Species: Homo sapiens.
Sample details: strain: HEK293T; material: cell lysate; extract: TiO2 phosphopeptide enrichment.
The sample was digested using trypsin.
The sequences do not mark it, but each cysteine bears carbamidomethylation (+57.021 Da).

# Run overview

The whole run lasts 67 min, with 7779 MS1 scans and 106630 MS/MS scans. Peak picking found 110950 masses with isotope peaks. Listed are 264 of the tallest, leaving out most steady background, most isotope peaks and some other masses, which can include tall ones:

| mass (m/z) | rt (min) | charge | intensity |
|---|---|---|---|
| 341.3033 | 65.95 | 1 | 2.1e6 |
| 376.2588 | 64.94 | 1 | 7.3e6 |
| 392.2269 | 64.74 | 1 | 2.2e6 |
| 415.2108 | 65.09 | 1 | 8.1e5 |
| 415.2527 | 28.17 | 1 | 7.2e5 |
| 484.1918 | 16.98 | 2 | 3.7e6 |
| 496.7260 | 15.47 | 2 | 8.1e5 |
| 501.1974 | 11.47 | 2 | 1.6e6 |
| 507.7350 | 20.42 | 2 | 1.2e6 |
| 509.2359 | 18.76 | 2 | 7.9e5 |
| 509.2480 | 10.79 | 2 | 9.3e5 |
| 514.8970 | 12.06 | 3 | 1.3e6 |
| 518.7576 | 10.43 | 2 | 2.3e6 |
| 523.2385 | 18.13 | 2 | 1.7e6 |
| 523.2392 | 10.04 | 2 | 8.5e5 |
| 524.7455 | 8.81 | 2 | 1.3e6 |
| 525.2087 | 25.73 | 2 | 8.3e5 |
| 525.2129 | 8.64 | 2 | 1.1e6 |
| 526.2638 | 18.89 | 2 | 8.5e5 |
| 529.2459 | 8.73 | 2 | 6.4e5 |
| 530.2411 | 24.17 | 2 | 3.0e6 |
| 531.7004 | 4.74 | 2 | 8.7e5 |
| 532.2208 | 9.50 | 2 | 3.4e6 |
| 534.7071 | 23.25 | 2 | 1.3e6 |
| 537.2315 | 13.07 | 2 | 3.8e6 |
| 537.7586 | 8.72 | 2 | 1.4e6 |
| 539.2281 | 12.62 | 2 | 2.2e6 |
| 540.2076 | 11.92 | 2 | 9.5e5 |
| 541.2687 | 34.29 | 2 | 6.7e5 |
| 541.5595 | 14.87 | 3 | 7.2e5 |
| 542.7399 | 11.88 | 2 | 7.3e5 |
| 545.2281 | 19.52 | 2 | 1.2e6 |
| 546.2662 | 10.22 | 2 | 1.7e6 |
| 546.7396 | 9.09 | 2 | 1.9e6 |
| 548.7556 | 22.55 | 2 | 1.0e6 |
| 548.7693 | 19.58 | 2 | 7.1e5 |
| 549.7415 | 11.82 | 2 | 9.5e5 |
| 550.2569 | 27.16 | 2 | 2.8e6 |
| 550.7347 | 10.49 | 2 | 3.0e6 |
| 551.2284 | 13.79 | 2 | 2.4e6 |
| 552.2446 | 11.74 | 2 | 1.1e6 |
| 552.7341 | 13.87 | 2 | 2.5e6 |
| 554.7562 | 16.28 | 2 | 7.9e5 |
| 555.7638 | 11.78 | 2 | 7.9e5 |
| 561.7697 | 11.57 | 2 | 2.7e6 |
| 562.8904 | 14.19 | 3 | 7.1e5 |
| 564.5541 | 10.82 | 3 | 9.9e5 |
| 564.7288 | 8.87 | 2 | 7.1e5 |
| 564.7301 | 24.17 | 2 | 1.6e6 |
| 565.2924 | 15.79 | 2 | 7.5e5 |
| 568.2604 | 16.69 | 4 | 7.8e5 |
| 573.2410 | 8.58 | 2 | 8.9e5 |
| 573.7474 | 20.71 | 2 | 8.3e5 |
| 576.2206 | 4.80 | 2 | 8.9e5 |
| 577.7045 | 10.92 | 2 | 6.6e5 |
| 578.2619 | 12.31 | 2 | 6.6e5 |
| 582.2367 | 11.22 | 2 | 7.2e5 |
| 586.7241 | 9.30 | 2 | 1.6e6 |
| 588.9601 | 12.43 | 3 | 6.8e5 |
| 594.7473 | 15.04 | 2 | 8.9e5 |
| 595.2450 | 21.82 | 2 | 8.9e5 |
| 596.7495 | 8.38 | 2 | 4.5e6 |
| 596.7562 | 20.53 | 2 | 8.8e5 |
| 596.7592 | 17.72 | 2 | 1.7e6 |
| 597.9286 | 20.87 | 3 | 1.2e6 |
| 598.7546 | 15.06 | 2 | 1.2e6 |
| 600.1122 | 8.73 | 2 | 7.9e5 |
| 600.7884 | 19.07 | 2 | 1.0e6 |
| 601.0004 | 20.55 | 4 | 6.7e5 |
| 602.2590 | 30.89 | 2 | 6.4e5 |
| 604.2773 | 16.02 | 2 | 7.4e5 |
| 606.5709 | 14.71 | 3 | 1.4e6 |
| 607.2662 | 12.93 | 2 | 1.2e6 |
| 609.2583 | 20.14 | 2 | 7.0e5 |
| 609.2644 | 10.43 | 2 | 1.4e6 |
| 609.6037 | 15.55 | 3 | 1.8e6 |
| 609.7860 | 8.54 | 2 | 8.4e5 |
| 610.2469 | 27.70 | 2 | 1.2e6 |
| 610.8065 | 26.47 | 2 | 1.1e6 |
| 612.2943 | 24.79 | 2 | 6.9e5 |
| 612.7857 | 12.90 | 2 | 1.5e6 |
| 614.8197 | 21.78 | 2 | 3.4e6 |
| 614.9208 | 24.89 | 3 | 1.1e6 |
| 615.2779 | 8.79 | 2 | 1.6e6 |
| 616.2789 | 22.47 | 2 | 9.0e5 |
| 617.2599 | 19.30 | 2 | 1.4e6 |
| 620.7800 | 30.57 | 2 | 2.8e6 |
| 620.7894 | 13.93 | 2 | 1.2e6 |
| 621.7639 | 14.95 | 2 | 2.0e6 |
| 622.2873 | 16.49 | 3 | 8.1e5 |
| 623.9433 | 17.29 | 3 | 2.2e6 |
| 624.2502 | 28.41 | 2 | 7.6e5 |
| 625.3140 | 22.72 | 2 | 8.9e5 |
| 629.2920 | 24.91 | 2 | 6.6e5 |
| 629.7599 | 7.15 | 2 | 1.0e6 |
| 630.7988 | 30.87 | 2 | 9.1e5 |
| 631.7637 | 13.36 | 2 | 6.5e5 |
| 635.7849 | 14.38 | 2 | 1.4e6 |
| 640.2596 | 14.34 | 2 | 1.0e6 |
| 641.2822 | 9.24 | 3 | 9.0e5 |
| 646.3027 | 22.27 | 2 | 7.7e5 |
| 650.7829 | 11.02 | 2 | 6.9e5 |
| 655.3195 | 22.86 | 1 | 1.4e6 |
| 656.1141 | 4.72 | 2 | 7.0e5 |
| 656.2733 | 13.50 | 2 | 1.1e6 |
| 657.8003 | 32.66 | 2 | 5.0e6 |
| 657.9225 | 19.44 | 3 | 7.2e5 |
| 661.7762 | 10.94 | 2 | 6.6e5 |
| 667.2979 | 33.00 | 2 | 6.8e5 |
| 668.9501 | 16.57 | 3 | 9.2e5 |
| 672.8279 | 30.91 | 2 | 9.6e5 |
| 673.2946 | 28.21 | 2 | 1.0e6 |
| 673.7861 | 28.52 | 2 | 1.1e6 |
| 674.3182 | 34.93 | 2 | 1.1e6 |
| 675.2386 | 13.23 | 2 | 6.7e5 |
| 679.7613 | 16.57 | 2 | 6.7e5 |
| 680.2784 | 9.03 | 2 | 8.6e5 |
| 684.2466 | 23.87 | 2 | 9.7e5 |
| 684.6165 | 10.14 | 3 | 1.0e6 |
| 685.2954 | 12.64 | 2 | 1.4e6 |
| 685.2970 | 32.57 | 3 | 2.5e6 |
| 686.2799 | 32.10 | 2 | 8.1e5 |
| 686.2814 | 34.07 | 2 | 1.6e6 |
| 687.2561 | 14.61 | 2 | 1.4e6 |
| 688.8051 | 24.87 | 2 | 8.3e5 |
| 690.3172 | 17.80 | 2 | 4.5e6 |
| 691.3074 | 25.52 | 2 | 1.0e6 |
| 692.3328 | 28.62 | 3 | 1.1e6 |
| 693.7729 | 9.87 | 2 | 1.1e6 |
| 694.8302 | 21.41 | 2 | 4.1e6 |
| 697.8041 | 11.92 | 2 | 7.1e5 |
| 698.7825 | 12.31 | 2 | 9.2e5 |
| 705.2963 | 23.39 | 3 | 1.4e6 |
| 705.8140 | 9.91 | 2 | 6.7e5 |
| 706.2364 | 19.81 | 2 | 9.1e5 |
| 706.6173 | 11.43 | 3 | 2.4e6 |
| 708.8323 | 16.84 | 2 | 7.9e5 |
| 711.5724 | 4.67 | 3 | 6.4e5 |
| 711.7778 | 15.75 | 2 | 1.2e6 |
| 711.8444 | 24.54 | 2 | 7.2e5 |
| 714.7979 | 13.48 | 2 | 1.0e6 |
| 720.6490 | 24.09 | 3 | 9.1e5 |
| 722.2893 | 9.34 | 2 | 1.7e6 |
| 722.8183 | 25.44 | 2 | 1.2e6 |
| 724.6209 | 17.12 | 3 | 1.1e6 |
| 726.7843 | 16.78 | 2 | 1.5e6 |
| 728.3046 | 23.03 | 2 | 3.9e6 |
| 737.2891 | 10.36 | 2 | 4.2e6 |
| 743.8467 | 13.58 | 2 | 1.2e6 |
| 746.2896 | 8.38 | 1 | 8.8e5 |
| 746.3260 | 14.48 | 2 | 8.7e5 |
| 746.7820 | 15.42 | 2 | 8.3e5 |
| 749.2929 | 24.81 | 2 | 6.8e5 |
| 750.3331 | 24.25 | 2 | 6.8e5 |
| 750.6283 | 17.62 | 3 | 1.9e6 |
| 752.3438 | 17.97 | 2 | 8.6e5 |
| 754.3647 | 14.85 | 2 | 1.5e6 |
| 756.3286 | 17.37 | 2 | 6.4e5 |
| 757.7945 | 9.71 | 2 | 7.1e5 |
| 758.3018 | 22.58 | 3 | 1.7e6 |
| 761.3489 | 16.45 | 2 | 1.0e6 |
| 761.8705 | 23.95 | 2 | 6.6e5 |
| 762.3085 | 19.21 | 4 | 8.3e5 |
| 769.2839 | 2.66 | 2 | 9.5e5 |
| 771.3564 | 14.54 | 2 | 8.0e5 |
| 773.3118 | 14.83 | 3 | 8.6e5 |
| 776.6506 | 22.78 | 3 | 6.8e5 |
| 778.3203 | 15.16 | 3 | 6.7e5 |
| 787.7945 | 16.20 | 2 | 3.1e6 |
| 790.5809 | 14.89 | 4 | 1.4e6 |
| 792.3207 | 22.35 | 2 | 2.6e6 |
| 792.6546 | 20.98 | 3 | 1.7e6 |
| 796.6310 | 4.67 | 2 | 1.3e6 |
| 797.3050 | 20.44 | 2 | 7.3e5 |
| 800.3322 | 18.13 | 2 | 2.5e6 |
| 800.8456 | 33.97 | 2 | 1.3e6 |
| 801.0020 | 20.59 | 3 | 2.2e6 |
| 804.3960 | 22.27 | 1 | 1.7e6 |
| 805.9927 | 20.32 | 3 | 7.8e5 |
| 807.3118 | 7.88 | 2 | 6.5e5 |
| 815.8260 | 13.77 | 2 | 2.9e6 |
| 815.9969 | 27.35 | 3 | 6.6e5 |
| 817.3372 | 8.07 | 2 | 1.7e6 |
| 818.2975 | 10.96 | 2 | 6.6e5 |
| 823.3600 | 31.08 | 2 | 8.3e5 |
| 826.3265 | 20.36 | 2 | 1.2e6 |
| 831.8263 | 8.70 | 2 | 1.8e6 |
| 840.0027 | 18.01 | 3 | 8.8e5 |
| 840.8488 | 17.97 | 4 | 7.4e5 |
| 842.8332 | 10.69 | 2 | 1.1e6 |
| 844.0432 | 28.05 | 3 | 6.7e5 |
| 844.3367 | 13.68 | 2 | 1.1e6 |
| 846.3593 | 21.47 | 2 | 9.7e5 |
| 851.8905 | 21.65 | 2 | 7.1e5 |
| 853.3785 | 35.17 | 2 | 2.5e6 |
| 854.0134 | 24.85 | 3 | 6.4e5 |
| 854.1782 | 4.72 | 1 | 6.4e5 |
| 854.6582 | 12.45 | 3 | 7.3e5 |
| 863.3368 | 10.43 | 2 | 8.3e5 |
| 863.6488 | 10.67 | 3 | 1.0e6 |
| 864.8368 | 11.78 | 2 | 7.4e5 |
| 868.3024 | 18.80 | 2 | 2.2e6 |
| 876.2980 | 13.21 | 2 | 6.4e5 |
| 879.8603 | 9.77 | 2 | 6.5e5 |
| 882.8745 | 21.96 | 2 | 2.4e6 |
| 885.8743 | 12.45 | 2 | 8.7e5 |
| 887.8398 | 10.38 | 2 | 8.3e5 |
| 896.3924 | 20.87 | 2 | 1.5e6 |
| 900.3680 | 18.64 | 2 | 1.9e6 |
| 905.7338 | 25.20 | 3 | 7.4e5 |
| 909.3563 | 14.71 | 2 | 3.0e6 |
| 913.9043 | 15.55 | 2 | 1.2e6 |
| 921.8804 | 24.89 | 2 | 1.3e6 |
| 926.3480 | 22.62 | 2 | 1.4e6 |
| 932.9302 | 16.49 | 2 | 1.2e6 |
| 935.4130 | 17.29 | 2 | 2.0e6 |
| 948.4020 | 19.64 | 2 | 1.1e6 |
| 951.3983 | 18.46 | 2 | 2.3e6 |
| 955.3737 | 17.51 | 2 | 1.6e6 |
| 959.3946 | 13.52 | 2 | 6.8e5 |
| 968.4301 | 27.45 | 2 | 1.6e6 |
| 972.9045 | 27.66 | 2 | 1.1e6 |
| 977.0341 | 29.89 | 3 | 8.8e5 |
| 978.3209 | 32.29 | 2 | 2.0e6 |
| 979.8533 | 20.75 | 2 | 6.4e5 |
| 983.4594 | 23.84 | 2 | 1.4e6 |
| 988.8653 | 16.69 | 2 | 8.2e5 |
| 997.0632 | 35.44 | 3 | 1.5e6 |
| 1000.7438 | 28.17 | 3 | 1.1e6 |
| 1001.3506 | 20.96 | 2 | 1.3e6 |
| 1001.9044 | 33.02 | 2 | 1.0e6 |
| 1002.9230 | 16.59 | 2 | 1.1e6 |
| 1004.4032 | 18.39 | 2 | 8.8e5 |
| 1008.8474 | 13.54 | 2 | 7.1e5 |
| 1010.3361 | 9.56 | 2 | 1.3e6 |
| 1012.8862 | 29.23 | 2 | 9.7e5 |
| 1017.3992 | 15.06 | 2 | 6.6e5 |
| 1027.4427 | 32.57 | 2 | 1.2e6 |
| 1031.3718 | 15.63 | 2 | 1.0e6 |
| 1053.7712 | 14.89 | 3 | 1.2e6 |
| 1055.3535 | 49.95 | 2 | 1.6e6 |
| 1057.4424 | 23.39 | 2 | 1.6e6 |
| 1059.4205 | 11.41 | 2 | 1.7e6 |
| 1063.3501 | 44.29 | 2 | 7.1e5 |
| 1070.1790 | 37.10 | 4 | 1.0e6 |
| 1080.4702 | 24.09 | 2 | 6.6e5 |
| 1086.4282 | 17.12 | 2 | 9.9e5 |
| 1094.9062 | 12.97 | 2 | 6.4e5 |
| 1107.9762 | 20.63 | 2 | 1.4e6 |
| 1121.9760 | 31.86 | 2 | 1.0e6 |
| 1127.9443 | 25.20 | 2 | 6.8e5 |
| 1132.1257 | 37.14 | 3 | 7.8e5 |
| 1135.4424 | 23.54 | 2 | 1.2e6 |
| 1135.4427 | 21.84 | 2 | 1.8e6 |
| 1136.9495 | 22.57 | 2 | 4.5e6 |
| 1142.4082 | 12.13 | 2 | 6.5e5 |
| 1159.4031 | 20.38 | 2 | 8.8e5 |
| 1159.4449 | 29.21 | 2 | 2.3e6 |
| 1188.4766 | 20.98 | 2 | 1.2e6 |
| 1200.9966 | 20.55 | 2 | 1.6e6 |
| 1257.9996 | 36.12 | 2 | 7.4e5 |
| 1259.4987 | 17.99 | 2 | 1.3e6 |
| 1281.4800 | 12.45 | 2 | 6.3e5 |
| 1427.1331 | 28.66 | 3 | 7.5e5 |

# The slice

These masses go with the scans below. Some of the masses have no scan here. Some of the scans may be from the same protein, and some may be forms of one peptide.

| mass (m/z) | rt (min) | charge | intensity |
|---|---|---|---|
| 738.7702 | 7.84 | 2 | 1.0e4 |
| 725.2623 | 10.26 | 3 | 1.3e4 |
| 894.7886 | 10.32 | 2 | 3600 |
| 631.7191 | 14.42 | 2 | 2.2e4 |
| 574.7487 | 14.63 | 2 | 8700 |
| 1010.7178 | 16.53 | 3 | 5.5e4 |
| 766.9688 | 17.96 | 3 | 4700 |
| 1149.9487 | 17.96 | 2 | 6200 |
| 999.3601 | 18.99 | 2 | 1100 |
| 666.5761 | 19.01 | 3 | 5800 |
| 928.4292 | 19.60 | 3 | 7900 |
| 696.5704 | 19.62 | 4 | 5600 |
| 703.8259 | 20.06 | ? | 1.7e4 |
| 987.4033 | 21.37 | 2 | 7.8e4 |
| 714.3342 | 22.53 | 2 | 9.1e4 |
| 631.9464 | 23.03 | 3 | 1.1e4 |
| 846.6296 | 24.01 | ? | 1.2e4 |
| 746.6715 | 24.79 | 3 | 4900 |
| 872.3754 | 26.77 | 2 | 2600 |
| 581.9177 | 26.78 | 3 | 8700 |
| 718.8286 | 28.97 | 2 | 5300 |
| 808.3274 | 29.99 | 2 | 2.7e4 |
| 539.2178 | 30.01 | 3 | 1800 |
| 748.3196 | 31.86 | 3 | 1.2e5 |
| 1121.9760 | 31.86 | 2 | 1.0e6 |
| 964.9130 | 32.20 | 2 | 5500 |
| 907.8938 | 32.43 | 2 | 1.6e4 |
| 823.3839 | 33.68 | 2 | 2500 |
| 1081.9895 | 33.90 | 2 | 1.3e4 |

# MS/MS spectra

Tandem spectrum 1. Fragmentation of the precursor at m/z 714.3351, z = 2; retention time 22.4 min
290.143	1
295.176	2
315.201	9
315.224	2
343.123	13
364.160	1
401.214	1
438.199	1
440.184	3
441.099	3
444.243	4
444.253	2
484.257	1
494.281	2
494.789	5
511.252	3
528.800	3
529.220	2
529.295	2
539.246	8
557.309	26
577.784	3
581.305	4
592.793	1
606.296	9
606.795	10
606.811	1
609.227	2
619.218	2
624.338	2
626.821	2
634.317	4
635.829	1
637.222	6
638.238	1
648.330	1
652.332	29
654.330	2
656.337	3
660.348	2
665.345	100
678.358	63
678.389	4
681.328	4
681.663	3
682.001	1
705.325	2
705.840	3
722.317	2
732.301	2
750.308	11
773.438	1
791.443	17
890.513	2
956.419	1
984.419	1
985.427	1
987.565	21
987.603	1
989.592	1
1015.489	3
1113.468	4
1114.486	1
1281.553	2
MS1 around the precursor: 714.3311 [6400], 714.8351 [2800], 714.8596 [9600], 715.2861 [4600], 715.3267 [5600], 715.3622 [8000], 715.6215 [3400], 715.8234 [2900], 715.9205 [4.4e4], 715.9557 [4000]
Hits:
* SEGS[Phospho]PVLPHEPAK - confident
Source protein: TRAF2 and NCK-interacting protein kinase (TNIK, Q9UKE5)
Matched peaks:
  315.201 y3
  343.123 b4-98
  364.160 int PHE
  441.099 b4
  444.243 y4
  494.281 y9^2+
  528.800 y10-98^2+
  539.246 b6-98
  557.309 y11-98^2+
  577.784 y10^2+
  581.305 y5
  606.296 y11^2+
  606.795 y11^2+ iso1
  609.227 a6
  619.218 b6-18
  637.222 b6
  652.332 b7-98
  660.348 y6-18
  665.345 precursor-98^2+
  678.358 y6
  705.325 precursor-18^2+
  722.317 a7
  732.301 b7-18
  750.308 b7
  773.438 y7-18
  791.443 y7
  890.513 y8
  956.419 a9
  984.419 b9
  985.427 b9 iso1
  987.565 y9
  1015.489 b10-98
  1113.468 b10
  1281.553 b12

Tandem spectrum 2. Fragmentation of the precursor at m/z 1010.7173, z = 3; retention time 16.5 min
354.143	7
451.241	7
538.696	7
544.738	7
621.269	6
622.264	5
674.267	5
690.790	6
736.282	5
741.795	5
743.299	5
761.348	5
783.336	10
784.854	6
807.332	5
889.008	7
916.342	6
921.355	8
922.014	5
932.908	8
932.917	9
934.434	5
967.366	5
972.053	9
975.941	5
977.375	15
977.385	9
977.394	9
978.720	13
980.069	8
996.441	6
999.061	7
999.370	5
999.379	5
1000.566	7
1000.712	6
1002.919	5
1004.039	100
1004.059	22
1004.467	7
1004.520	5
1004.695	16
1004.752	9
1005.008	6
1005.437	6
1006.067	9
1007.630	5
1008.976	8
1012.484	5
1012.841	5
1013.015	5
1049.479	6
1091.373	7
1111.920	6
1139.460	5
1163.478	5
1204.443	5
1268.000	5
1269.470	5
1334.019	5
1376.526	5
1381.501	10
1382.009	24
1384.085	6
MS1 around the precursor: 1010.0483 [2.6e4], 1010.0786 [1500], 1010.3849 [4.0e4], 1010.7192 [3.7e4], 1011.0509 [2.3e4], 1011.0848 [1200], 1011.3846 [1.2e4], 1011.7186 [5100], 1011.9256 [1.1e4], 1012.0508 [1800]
Hits: unknown

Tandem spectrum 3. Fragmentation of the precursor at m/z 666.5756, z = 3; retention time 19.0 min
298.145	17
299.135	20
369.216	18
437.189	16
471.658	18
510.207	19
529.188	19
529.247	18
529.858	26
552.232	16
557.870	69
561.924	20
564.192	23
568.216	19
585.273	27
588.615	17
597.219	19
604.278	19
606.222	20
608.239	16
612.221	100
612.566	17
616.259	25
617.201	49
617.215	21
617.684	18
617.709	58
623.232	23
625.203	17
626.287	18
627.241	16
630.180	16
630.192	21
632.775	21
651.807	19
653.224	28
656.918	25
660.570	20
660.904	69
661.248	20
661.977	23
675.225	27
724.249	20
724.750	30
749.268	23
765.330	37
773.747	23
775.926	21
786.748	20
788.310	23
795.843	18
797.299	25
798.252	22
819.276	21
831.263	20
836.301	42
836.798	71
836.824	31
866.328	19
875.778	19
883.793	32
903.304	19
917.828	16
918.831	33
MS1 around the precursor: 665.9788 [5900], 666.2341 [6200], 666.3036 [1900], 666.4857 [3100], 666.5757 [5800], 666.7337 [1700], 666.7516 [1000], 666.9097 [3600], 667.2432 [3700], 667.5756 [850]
Hits:
* YYSHVDY[Phospho]RDY[Phospho]DEGR - probable
Source protein: Periphilin-1 (PPHLN1, Q8NEY8)
Matched peaks:
  299.135 a2
  557.870 y12^3+
  612.221 y13^3+
  617.201 y8^2+
  617.709 y8^2+ iso1
  630.192 int DY[Phospho]RD
  660.570 precursor-18^3+
  660.904 precursor-17^3+
  724.249 y10^2+
  724.750 y10^2+ iso1
  765.330 b6
  819.276 b11^2+
  836.301 y12^2+
  836.798 y12^2+ iso1
  883.793 b12^2+
  903.304 b13-18^2+
  917.828 y13^2+

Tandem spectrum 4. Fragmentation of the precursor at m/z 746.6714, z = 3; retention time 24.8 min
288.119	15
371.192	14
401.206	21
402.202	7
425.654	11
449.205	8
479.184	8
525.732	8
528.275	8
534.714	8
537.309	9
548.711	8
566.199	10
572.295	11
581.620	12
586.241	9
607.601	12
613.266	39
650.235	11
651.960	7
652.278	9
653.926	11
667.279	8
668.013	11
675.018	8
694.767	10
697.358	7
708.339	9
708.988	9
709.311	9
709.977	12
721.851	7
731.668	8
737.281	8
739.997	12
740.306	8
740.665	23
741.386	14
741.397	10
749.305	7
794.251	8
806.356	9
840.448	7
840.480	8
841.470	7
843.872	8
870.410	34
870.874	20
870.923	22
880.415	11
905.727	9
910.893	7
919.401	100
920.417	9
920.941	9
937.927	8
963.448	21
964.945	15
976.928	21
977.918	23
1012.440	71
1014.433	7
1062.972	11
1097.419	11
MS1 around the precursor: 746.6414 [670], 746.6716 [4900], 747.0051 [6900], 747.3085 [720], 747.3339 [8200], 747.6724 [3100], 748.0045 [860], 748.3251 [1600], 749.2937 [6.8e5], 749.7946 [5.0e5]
Hits:
* LTADPGGSSETS[Phospho]SQVLENHTK - unlikely
* LTADPGGSS[Phospho]ETSSQVLENHTK - unlikely
* LTADPGGS[Phospho]SETSSQVLENHTK - unlikely
* LTADPGGSSET[Phospho]SSQVLENHTK - unlikely
Too few site-determining ions to place the modification firmly.
Source protein: DNA repair protein complementing XP-C cells (XPC, Q01831), if the peptide is right
Matched peaks (top candidate):
  288.119 int TAD
  371.192 y6^2+
  401.206 b4
  528.275 y9^2+
  740.665 precursor-18^3+
  741.386 y6
  840.448 y7
  870.410 y17-98^2+
  870.874 y16^2+
  910.893 y17-17^2+
  919.401 y17^2+
  963.448 y19-98^2+
  976.928 y18^2+
  1012.440 y19^2+
  1062.972 y20^2+

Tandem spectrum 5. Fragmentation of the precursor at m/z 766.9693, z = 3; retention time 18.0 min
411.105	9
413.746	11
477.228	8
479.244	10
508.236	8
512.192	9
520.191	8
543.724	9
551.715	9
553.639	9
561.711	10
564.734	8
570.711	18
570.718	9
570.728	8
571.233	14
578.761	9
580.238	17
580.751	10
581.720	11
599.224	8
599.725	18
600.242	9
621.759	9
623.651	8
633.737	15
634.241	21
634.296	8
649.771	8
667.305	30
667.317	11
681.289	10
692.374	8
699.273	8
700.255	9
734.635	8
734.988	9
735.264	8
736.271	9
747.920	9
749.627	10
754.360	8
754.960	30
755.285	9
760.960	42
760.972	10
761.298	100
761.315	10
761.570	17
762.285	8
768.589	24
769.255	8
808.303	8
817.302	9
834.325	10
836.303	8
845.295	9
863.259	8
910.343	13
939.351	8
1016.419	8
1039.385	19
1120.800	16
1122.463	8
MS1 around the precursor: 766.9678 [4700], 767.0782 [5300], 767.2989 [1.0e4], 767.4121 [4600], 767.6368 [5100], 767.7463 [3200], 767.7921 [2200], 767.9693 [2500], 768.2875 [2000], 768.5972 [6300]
Hits:
* VSTHSQEMDSGTEY[Phospho]GMGSSTK - probable
Source protein: TRAF2 and NCK-interacting protein kinase (TNIK, Q9UKE5)
Matched peaks:
  479.244 y5
  520.191 y9^2+
  561.711 y10-18^2+
  570.718 y10^2+
  571.233 b11-18^2+
  580.238 b11^2+
  599.224 y11^2+
  621.759 b12-18^2+
  633.737 y12-18^2+
  634.241 y12-17^2+
  667.305 y7
  700.255 y13^2+
  760.960 precursor-18^3+
  761.298 precursor-17^3+
  836.303 b15-18^2+
  845.295 b15^2+
  910.343 y8
  939.351 b17^2+
  1039.385 y9

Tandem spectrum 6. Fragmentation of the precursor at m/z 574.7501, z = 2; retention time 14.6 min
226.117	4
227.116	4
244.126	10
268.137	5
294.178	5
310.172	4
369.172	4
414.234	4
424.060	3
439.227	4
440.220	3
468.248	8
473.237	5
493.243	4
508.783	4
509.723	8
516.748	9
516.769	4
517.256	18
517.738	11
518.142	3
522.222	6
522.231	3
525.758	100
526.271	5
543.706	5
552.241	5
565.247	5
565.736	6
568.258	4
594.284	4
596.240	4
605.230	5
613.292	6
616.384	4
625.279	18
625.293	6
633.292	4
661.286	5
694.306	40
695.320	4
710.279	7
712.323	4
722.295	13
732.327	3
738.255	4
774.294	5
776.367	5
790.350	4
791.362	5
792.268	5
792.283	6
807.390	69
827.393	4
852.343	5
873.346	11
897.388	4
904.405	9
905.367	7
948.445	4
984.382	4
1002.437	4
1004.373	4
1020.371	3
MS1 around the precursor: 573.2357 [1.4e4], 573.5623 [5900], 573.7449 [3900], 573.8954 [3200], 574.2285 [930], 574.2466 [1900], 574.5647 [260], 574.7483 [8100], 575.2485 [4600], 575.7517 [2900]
Hits:
* DKLS[Phospho]GEYEK - confident
Source protein: Heat shock 70 kDa protein 4 (HSPA4, P34932)
Matched peaks:
  226.117 b2-18
  244.126 b2
  439.227 y3
  468.248 y8-98^2+
  525.758 precursor-98^2+
  565.736 precursor-18^2+
  568.258 y4
  625.279 y5
  694.306 y6-98
  710.279 b6
  792.283 y6
  807.390 y7-98
  873.346 b7
  904.405 b8-98
  905.367 y7
  984.382 b8-18

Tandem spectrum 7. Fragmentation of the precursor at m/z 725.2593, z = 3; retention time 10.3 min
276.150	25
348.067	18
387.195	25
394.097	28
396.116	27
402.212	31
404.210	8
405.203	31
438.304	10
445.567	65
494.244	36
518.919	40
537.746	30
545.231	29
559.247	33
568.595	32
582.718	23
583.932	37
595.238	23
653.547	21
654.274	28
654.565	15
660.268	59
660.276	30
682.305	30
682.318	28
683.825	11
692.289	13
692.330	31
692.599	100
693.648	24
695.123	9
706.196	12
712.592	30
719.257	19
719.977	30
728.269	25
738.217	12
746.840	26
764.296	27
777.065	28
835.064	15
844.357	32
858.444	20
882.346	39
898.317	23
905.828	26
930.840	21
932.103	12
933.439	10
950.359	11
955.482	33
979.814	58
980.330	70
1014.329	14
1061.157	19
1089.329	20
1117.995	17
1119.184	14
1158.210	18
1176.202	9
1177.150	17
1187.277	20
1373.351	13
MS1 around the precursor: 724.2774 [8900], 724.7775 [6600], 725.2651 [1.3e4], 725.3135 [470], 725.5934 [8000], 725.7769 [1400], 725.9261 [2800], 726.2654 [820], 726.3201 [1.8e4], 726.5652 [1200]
Hits:
* SKPS[Phospho]S[Phospho]S[Phospho]EEDEGPGDKQEK - unlikely
Source protein: DNA repair protein complementing XP-C cells (XPC, Q01831), if the peptide is right
Matched peaks:
  276.150 y2
  387.195 y3-17
  404.210 y3
  494.244 y9^2+
  653.547 y16^3+
  692.599 precursor-98^3+
  719.257 precursor-18^3+
  764.296 y13^2+
  858.444 y8
  930.840 y16-98^2+
  979.814 y16^2+
  1014.329 b17^2+
  1089.329 b9-98
  1187.277 b9
  1373.351 b11

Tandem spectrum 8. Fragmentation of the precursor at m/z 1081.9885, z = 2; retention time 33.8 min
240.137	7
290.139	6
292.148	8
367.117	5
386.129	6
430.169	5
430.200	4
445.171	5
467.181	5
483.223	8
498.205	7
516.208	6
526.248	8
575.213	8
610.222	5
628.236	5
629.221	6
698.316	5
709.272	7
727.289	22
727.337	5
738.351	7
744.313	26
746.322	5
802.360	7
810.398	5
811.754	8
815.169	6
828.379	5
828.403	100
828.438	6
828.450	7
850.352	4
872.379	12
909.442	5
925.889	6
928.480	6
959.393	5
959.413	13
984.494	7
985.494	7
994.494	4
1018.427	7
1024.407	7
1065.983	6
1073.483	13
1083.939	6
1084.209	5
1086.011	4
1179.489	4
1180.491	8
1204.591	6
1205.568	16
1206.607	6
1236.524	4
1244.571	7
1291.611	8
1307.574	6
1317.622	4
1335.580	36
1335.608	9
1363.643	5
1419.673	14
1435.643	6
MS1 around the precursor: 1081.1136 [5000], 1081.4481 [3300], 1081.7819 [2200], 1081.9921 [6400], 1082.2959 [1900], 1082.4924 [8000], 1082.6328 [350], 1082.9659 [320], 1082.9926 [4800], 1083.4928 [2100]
Hits:
* AENNSEVGASGYGVPGPTWDR - probable
Source protein: ATP-dependent RNA helicase A (DHX9, Q08211)
Matched peaks:
  445.171 int ENNS
  516.208 b5
  727.289 b7-17
  744.313 b7
  810.398 y7-18
  828.403 y7
  872.379 b9
  959.413 b10
  984.494 y9
  985.494 y9 iso1
  1073.483 precursor-17^2+
  1179.489 b12
  1204.591 y11
  1236.524 b13
  1291.611 y12
  1335.580 b14
  1419.673 y14

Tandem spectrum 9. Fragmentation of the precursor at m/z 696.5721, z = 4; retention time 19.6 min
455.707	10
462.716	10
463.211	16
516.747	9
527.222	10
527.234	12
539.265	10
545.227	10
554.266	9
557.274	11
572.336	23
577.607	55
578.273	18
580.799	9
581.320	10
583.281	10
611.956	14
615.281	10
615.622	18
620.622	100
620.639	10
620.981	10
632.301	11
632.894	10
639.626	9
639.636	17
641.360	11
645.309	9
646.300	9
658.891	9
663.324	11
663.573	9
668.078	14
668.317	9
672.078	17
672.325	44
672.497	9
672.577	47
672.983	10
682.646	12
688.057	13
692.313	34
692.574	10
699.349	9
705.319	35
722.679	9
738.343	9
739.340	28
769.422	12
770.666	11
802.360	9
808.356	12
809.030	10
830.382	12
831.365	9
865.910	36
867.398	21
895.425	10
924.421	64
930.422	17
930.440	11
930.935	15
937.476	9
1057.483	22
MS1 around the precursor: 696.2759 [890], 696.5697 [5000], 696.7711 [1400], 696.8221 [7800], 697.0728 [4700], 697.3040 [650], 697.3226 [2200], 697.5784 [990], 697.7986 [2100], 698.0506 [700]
Hits:
* DAAAHLQTSHKPSAEDAEGQS[Phospho]PLSQK - probable
Source protein: Nuclear receptor-binding factor 2 (NRBF2, Q96F24)
Matched peaks:
  462.716 y8^2+
  516.747 b10^2+
  527.234 y9^2+
  572.336 y5
  577.607 b17^3+
  580.799 b11^2+
  620.622 b18^3+
  639.626 b19^3+
  641.360 y6-98
  672.078 precursor-98^4+
  672.325 precursor-98^4+ iso1
  672.577 precursor-98^4+ iso2
  692.313 precursor-17^4+
  699.349 b14-18^2+
  739.340 y6
  769.422 y7-98
  830.382 b16^2+
  865.910 b17^2+
  867.398 y7
  895.425 b9
  924.421 y8
  930.422 b18^2+
  1057.483 b21-98^2+

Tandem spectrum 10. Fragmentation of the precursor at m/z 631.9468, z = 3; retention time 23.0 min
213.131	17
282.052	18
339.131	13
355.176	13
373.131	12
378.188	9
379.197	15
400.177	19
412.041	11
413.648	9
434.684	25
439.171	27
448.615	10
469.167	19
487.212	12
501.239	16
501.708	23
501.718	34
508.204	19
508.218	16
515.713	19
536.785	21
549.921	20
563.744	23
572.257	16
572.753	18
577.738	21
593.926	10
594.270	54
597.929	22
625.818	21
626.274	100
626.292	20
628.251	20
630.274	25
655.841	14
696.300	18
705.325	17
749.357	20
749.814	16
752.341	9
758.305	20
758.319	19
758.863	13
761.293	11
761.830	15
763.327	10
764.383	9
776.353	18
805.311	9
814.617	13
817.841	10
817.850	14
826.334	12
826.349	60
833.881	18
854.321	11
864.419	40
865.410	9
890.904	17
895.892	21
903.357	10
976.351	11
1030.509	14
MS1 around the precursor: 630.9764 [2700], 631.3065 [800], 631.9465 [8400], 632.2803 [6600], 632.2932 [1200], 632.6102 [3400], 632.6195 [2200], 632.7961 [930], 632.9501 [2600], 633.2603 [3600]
Hits:
* NKEDQYDHLDAADMTK - probable
Source protein: Heat shock 70 kDa protein 4 (HSPA4, P34932)
Matched peaks:
  379.197 y3
  487.212 b4
  501.239 y9^2+
  508.218 y13^3+
  515.713 b8^2+
  563.744 b9-17^2+
  572.257 b9^2+
  626.274 precursor-17^3+
  749.814 b13-17^2+
  758.319 b13^2+
  761.830 y13^2+
  817.841 y14-17^2+
  826.349 y14^2+
  864.419 y8

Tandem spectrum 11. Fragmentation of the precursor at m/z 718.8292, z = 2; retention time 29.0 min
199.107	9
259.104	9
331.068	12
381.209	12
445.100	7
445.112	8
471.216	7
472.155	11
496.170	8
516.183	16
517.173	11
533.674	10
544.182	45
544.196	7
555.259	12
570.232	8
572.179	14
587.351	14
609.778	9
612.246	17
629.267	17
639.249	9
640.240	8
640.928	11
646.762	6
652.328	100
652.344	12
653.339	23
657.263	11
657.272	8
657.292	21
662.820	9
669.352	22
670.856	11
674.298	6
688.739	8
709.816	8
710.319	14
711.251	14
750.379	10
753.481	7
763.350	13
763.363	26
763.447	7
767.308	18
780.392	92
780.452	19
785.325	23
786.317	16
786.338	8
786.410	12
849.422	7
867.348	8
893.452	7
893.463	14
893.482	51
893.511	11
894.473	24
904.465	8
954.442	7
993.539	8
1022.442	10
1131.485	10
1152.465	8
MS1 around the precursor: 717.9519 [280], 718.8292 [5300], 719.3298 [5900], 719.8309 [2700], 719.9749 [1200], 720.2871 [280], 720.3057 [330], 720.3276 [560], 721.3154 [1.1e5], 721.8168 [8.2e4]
Hits:
* Y[Phospho]SNVIQPSSFSK - confident
Source protein: Nucleoporin NUP42 (NUP42, O15504)
Matched peaks:
  331.068 b2
  381.209 y3
  445.112 b3
  516.183 a4
  544.182 b4
  629.267 a5
  639.249 b5-18
  640.240 b5-17
  652.328 y6
  657.263 b5
  709.816 precursor-18^2+
  710.319 precursor-17^2+
  763.363 y7-17
  767.308 b6-18
  780.392 y7
  785.325 b6
  893.482 y8

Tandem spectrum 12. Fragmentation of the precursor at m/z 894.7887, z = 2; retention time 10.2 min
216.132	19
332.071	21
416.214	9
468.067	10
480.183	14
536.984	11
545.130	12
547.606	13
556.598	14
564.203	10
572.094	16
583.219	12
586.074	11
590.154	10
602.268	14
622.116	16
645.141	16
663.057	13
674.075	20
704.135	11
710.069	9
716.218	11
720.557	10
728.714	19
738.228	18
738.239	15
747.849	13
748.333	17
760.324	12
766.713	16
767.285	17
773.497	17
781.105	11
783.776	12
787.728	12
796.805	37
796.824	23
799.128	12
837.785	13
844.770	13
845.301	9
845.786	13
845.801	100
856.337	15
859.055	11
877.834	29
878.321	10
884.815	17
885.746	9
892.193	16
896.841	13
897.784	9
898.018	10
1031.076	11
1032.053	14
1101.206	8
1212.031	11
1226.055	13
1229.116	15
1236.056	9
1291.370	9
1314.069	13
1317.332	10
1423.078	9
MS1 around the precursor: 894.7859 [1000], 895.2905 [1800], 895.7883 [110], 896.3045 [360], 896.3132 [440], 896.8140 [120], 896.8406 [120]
Hits:
* SKPS[Phospho]S[Phospho]S[Phospho]EEDEGPGDK - possible
Source protein: DNA repair protein complementing XP-C cells (XPC, Q01831), if the peptide is right
Matched peaks:
  216.132 b2
  416.214 y4
  480.183 b4
  602.268 y6
  716.218 b6-98
  738.239 y13-98^2+
  845.801 precursor-98^2+
  1291.370 y11-18

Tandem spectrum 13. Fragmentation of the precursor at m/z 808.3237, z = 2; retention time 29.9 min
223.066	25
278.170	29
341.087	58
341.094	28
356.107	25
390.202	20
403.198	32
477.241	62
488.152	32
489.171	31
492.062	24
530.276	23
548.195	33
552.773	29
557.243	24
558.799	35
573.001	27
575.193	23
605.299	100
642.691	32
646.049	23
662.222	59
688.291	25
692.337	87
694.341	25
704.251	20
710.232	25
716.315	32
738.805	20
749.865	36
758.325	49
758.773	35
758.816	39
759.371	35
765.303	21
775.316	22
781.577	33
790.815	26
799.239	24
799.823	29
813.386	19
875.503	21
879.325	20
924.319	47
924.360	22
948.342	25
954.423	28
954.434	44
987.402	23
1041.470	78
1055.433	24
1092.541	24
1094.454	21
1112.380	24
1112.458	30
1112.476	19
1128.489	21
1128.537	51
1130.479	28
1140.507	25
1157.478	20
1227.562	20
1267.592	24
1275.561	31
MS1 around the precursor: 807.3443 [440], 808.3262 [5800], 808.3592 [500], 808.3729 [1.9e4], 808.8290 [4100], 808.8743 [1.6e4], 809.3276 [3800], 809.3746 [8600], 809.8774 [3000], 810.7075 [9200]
Hits:
* PY[Phospho]FSSFDSGASTNR - confident
Source protein: Nucleoporin NUP42 (NUP42, O15504)
Matched peaks:
  341.087 b2
  390.202 y3
  477.241 y4
  488.152 b3
  530.276 y5-18
  575.193 b4
  605.299 y6
  662.222 b5
  692.337 y7
  799.823 precursor-17^2+
  924.319 b7
  954.423 y9
  1041.470 y10
  1128.489 y11
  1275.561 y12

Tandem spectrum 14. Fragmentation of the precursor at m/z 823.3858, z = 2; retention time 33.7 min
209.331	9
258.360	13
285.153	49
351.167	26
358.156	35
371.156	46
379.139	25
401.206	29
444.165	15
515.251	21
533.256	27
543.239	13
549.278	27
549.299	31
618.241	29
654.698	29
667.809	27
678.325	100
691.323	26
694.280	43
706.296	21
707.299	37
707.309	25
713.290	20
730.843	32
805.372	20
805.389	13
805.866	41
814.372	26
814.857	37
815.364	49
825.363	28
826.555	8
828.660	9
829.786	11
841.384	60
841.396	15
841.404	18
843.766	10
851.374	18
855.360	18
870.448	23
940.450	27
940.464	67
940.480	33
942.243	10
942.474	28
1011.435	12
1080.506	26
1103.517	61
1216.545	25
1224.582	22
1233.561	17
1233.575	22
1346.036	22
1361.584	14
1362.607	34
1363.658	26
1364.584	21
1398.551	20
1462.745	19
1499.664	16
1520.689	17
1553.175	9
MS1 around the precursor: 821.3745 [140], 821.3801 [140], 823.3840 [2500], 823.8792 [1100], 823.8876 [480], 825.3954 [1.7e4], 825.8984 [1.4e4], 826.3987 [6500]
Hits:
* NAVEEYVYEMRDK - confident
Source protein: Heat shock 70 kDa protein 4 (HSPA4, P34932)
Matched peaks:
  285.153 b3
  401.206 y3-17
  543.239 b5
  549.278 y4
  678.325 y5
  706.296 b6
  730.843 y11^2+
  805.372 b7
  814.372 precursor-18^2+
  814.857 precursor-17^2+
  815.364 precursor-17^2+ iso1
  841.384 y6
  940.450 y7
  1103.517 y8
  1361.584 y10
  1499.664 b12

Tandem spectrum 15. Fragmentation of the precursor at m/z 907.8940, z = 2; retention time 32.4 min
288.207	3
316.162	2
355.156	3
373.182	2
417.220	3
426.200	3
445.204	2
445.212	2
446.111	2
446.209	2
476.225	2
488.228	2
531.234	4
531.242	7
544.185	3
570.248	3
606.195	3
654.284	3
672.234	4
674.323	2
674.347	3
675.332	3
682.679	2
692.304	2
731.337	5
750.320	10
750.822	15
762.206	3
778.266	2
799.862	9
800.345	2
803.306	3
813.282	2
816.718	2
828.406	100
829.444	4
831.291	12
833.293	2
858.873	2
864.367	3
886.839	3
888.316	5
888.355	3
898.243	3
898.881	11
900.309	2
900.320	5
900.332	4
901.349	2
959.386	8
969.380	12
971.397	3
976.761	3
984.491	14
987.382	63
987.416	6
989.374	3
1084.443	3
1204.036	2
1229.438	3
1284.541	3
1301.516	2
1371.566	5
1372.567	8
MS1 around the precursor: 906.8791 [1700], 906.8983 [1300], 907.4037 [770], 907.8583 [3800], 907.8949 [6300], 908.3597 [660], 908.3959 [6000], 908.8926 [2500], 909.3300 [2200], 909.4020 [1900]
Compared with scan 8, the neutral mass is about 348.19 Da lighter. Shared peaks include that scan's y7 and y9. Shifted by that mass: that scan's b12 to 831.291 (b8 here), b13 to 888.316 (b9 here), b14 to 987.382 (b10 here).
Hits:
* SEVGASGY[Phospho]GVPGPTWDR - confident
Source protein: ATP-dependent RNA helicase A (DHX9, Q08211)
Matched peaks:
  355.156 b4-18
  426.200 b5-18
  476.225 y3
  531.242 b6
  570.248 b7-18
  654.284 int PGPTWD
  674.323 y5
  731.337 y6
  750.320 y14^2+
  750.822 y14^2+ iso1
  799.862 y15^2+
  813.282 b8-18
  828.406 y7
  831.291 b8
  864.367 y16^2+
  888.316 b9
  898.881 precursor-18^2+
  959.386 a10
  969.380 b10-18
  984.491 y9
  987.382 b10
  1084.443 b11
  1284.541 y11
  1371.566 y12
  1372.567 y12 iso1

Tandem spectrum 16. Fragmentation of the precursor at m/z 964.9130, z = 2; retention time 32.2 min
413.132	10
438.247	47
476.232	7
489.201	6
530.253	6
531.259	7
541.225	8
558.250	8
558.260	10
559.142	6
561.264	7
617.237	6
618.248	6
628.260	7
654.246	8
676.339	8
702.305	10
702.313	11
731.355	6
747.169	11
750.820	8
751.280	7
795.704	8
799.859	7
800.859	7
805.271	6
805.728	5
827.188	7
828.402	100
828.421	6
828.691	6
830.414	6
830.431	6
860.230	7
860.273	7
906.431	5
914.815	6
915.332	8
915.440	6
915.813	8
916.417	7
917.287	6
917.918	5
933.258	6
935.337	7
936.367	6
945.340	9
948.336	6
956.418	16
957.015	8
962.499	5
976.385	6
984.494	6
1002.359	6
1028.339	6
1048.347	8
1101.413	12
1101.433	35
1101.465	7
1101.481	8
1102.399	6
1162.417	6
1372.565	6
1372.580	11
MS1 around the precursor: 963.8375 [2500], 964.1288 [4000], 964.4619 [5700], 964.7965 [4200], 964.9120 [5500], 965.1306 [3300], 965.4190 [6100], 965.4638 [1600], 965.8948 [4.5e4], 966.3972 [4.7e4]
Compared with scan 15, the neutral mass is about 114.04 Da heavier. Recurring here: scan 15's y3, y7, y9 and y15^2+. Shifted by that mass: that scan's b8 to 945.340 (b9 here), b9 to 1002.359 (b10 here), b10 to 1101.433 (b11 here).
Hits:
* NSEVGASGY[Phospho]GVPGPTWDR - probable
Source protein: ATP-dependent RNA helicase A (DHX9, Q08211)
Matched peaks:
  476.232 y3
  541.225 b6-17
  558.250 b6
  628.260 b7-17
  702.305 b8
  731.355 y6
  799.859 y15^2+
  828.402 y7
  945.340 b9
  984.494 y9
  1002.359 b10
  1101.433 b11

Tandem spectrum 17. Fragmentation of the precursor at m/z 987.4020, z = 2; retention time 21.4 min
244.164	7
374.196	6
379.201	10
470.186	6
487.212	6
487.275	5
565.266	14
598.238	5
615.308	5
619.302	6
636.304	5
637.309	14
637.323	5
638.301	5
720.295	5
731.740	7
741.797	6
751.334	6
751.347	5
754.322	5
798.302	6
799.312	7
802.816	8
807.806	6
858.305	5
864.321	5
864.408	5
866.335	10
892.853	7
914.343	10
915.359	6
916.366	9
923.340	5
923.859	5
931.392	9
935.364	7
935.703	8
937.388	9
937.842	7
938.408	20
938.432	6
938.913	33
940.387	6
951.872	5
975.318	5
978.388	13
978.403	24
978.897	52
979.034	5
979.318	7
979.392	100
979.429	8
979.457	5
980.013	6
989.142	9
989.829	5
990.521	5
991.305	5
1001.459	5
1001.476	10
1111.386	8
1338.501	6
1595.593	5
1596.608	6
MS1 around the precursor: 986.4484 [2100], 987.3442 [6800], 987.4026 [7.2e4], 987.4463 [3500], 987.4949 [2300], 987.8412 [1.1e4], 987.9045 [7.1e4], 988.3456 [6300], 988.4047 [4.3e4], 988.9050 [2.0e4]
Compared with scan 10, the neutral mass is about 79.97 Da heavier. Recurring here: that scan's b4, y3 and y8. Shifted by that mass, divided by the ion's charge: that scan's b13^2+ to 798.302, y14^2+ to 866.335.
Hits:
* NKEDQY[Phospho]DHLDAADMTK - confident
Source protein: Heat shock 70 kDa protein 4 (HSPA4, P34932)
Matched peaks:
  379.201 y3
  470.186 b4-17
  487.212 b4
  565.266 y5
  598.238 b5-17
  636.304 y6
  751.334 y7
  798.302 b13^2+
  858.305 b6
  864.408 y8
  866.335 y14^2+
  914.343 b15^2+
  938.408 precursor-98^2+
  938.913 precursor-98^2+ iso1
  978.403 precursor-18^2+
  978.897 precursor-17^2+
  979.392 precursor-17^2+ iso1
  1001.476 y9
  1338.501 b10
  1595.593 b13
  1596.608 b13 iso1

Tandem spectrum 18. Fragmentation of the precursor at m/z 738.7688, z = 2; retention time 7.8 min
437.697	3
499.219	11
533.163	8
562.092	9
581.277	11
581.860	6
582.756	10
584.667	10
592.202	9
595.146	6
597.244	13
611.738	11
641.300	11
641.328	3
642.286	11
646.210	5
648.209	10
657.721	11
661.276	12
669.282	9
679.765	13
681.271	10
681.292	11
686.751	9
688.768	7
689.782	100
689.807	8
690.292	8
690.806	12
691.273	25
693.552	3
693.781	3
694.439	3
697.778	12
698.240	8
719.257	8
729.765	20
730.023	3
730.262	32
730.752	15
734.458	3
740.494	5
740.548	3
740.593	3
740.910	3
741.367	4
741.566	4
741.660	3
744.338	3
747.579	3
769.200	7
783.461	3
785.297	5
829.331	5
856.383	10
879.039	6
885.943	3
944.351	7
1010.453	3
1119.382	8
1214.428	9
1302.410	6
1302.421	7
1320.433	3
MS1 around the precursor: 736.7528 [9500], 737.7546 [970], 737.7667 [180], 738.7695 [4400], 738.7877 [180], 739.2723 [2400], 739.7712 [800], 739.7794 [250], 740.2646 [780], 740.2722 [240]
Hits:
* SRGEY[Phospho]RDY[Phospho]DR - likely
* S[Phospho]RGEYRDY[Phospho]DR - unlikely
Too few site-determining ions to place the modification firmly.
Source protein: Serrate RNA effector molecule homolog (SRRT, Q9BXP5)
Matched peaks (top candidate):
  648.209 y4
  686.751 y9-17^2+
  689.782 precursor-98^2+
  729.765 precursor-18^2+
  730.262 precursor-17^2+
  829.331 b6
  944.351 b7
  1302.421 b9

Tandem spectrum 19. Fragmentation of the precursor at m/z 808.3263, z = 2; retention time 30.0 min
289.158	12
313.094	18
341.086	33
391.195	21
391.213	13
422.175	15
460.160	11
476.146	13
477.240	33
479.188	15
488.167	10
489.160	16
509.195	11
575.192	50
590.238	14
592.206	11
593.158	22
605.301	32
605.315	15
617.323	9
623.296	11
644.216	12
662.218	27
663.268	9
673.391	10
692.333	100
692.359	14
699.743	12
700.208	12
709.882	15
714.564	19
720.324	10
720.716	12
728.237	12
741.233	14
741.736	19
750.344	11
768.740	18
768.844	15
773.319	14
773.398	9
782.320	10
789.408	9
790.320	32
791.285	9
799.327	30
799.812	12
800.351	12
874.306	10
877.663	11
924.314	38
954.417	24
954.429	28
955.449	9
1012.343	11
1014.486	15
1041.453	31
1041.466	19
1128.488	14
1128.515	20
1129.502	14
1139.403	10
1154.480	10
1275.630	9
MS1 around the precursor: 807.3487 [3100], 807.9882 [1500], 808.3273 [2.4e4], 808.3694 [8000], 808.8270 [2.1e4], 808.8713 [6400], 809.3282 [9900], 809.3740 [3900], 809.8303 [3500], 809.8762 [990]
The same precursor as scan 13 and at about the same time. Shared peaks include that scan's b5, b7, y4, y6, y7, y9, y10 and y11.
Hits:
* PY[Phospho]FSSFDSGASTNR - confident
Source protein: Nucleoporin NUP42 (NUP42, O15504)
Matched peaks:
  289.158 y2
  313.094 a2
  341.086 b2
  460.160 a3
  477.240 y4
  488.167 b3
  575.192 b4
  605.301 y6
  644.216 b5-18
  662.218 b5
  692.333 y7
  790.320 y8-17
  791.285 b6-18
  799.327 precursor-18^2+
  799.812 precursor-17^2+
  924.314 b7
  954.429 y9
  1041.466 y10
  1128.488 y11
  1139.403 b10

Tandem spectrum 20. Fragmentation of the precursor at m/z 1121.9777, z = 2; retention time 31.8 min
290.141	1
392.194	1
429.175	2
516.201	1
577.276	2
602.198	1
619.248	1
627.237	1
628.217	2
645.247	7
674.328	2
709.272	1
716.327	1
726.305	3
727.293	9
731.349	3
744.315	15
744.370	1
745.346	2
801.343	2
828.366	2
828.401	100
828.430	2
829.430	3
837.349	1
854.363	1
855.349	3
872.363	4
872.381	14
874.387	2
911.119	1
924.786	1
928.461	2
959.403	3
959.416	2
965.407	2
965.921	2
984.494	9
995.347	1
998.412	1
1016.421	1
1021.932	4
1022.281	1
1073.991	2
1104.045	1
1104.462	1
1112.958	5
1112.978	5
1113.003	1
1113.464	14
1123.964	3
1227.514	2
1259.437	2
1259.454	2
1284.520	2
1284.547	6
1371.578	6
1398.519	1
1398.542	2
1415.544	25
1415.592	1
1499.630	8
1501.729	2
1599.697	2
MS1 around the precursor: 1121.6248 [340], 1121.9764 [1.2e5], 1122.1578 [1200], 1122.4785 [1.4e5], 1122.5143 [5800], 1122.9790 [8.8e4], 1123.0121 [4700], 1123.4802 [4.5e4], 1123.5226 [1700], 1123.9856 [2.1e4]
Compared with scan 8, this peptide measures about 79.98 Da heavier. The peaks in common include scan 8's b5, b7, b9, b10, y7 and y9. Moved by the same mass: scan 8's b12 to 1259.454, b14 to 1415.544, y11 to 1284.547, y12 to 1371.578, y14 to 1499.630.
Hits:
* AENNSEVGASGY[Phospho]GVPGPTWDR - confident
Source protein: ATP-dependent RNA helicase A (DHX9, Q08211)
Matched peaks:
  290.141 y2
  429.175 b4
  516.201 b5
  577.276 y4
  627.237 b6-18
  628.217 b6-17
  645.247 b6
  674.328 y5
  726.305 b7-18
  727.293 b7-17
  731.349 y6
  744.315 b7
  801.343 b8
  828.401 y7
  854.363 b9-18
  855.349 b9-17
  872.381 b9
  959.403 b10
  984.494 y9
  998.412 b11-18
  1016.421 b11
  1021.932 y19^2+
  1112.978 precursor-18^2+
  1113.464 precursor-17^2+
  1227.514 y10
  1259.454 b12
  1284.547 y11
  1371.578 y12
  1398.519 b14-17
  1415.544 b14
  1499.630 y14

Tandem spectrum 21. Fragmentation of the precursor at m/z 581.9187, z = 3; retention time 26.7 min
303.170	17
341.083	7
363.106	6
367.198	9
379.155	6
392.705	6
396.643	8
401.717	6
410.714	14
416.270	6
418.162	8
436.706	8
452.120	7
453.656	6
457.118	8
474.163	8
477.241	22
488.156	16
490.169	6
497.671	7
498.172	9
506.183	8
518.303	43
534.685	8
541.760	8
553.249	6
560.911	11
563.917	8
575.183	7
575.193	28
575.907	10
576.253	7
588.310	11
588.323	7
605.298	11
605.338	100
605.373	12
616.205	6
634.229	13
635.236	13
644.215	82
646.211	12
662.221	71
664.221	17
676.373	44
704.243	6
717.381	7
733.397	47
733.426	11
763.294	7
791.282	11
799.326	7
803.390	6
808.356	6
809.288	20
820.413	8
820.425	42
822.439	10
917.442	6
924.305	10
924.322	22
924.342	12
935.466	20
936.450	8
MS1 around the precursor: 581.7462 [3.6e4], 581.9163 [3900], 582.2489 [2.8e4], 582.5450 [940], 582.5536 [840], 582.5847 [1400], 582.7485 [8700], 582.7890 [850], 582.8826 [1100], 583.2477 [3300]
Relative to scan 19, the neutral mass is about 128.10 Da heavier. The peaks in common include that scan's b3, b4, b5 and b7. Shifted by that mass: scan 19's y4 to 605.338 (y5 here), y6 to 733.397 (y7 here), y7 to 820.425 (y8 here).
Hits:
* PY[Phospho]FSSFDSGASTNRK - confident
Source protein: Nucleoporin NUP42 (NUP42, O15504)
Matched peaks:
  303.170 y5^2+
  367.198 y7^2+
  401.717 y8-18^2+
  410.714 y8^2+
  488.156 b3
  518.303 y4
  541.760 y10^2+
  575.193 b4
  575.907 precursor-18^3+
  588.310 y5-17
  605.338 y5
  634.229 a5
  644.215 b5-18
  662.221 b5
  676.373 y6
  733.397 y7
  791.282 b6-18
  799.326 b14^2+
  803.390 y8-17
  809.288 b6
  820.425 y8
  917.442 y9-18
  924.322 b7
  935.466 y9

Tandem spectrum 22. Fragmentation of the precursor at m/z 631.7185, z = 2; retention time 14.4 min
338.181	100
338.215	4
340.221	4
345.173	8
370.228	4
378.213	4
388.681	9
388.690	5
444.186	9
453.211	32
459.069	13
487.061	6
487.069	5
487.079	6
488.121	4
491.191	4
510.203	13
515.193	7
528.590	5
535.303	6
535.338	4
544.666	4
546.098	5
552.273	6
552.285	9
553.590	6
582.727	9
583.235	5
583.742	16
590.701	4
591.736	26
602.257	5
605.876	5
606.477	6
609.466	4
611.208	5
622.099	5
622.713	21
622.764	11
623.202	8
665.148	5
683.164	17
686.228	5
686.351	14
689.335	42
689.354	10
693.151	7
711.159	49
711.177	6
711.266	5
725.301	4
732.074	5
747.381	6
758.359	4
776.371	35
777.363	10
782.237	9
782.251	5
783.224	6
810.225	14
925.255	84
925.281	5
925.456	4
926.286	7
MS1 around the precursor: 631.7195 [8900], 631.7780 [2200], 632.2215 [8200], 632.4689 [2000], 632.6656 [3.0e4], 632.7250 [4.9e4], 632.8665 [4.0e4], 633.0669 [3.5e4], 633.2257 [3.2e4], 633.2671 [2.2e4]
Hits:
* Y[Phospho]Y[Phospho]SHVDYR - confident
Source protein: Periphilin-1 (PPHLN1, Q8NEY8)
Matched peaks:
  338.181 y2
  345.173 y5^2+
  388.690 y6^2+
  453.211 y3
  459.069 a2
  487.069 b2
  510.203 y7^2+
  544.666 b7^2+
  546.098 a3
  552.273 y4
  582.727 precursor-98^2+
  622.713 precursor-18^2+
  623.202 precursor-17^2+
  683.164 a4
  689.335 y5
  693.151 b4-18
  711.159 b4
  758.359 y6-18
  776.371 y6
  782.237 a5
  810.225 b5
  925.255 b6

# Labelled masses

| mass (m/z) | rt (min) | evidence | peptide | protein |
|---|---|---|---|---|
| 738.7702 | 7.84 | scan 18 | SRGEY[Phospho]RDY[Phospho]DR (site uncertain) | SRRT |
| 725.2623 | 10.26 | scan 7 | SKPS[Phospho]S[Phospho]S[Phospho]EEDEGPGDKQEK (only a guess) | XPC, if the peptide is right |
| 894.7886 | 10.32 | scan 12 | SKPS[Phospho]S[Phospho]S[Phospho]EEDEGPGDK (only a guess) | XPC, if the peptide is right |
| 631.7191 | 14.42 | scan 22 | Y[Phospho]Y[Phospho]SHVDYR | PPHLN1 |
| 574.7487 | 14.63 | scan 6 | DKLS[Phospho]GEYEK | HSPA4 |
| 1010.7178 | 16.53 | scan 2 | not assigned | - |
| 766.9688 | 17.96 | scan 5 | VSTHSQEMDSGTEY[Phospho]GMGSSTK | TNIK |
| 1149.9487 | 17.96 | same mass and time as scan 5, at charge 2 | VSTHSQEMDSGTEY[Phospho]GMGSSTK | TNIK |
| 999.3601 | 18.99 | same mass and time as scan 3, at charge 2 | YYSHVDY[Phospho]RDY[Phospho]DEGR | PPHLN1 |
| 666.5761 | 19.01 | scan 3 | YYSHVDY[Phospho]RDY[Phospho]DEGR | PPHLN1 |
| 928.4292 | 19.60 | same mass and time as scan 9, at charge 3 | DAAAHLQTSHKPSAEDAEGQS[Phospho]PLSQK | NRBF2 |
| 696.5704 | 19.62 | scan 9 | DAAAHLQTSHKPSAEDAEGQS[Phospho]PLSQK | NRBF2 |
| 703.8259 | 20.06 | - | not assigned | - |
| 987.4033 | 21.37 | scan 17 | NKEDQY[Phospho]DHLDAADMTK | HSPA4 |
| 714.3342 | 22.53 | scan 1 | SEGS[Phospho]PVLPHEPAK | TNIK |
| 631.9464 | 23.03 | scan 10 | NKEDQYDHLDAADMTK | HSPA4 |
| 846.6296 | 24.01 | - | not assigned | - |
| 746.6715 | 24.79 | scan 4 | LTADPGGSSETS[Phospho]SQVLENHTK (only a guess) | XPC, if the peptide is right |
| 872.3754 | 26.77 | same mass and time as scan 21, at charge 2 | PY[Phospho]FSSFDSGASTNRK | NUP42 |
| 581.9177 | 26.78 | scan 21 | PY[Phospho]FSSFDSGASTNRK | NUP42 |
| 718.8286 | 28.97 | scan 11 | Y[Phospho]SNVIQPSSFSK | NUP42 |
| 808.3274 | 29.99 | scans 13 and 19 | PY[Phospho]FSSFDSGASTNR | NUP42 |
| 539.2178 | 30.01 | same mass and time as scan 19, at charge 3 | PY[Phospho]FSSFDSGASTNR | NUP42 |
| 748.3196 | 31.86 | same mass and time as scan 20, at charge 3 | AENNSEVGASGY[Phospho]GVPGPTWDR | DHX9 |
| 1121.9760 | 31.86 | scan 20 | AENNSEVGASGY[Phospho]GVPGPTWDR | DHX9 |
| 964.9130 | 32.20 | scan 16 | NSEVGASGY[Phospho]GVPGPTWDR | DHX9 |
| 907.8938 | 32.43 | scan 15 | SEVGASGY[Phospho]GVPGPTWDR | DHX9 |
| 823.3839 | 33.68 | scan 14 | NAVEEYVYEMRDK | HSPA4 |
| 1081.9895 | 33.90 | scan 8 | AENNSEVGASGYGVPGPTWDR | DHX9 |

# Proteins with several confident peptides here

- Scans 1 and 5: 2 peptides of TRAF2 and NCK-interacting protein kinase (TNIK, Q9UKE5). These scans cover residues 766-778 and 950-970 of its 1360 residues.
- Scans 3 and 22: 2 peptides of Periphilin-1 (PPHLN1, Q8NEY8). These scans cover residues 52-65 of its 458 residues.
- Scans 6, 10, 14 and 17: 3 peptides of Heat shock 70 kDa protein 4 (HSPA4, P34932). These scans cover residues 619-638 and 718-733 of its 840 residues.
- Scans 8, 15, 16 and 20: 3 peptides of ATP-dependent RNA helicase A (DHX9, Q08211). These scans cover residues 121-141 of its 1270 residues.
- Scans 11, 13, 19 and 21: 3 peptides of Nucleoporin NUP42 (NUP42, O15504). These scans cover residues 54-65 and 78-92 of its 423 residues.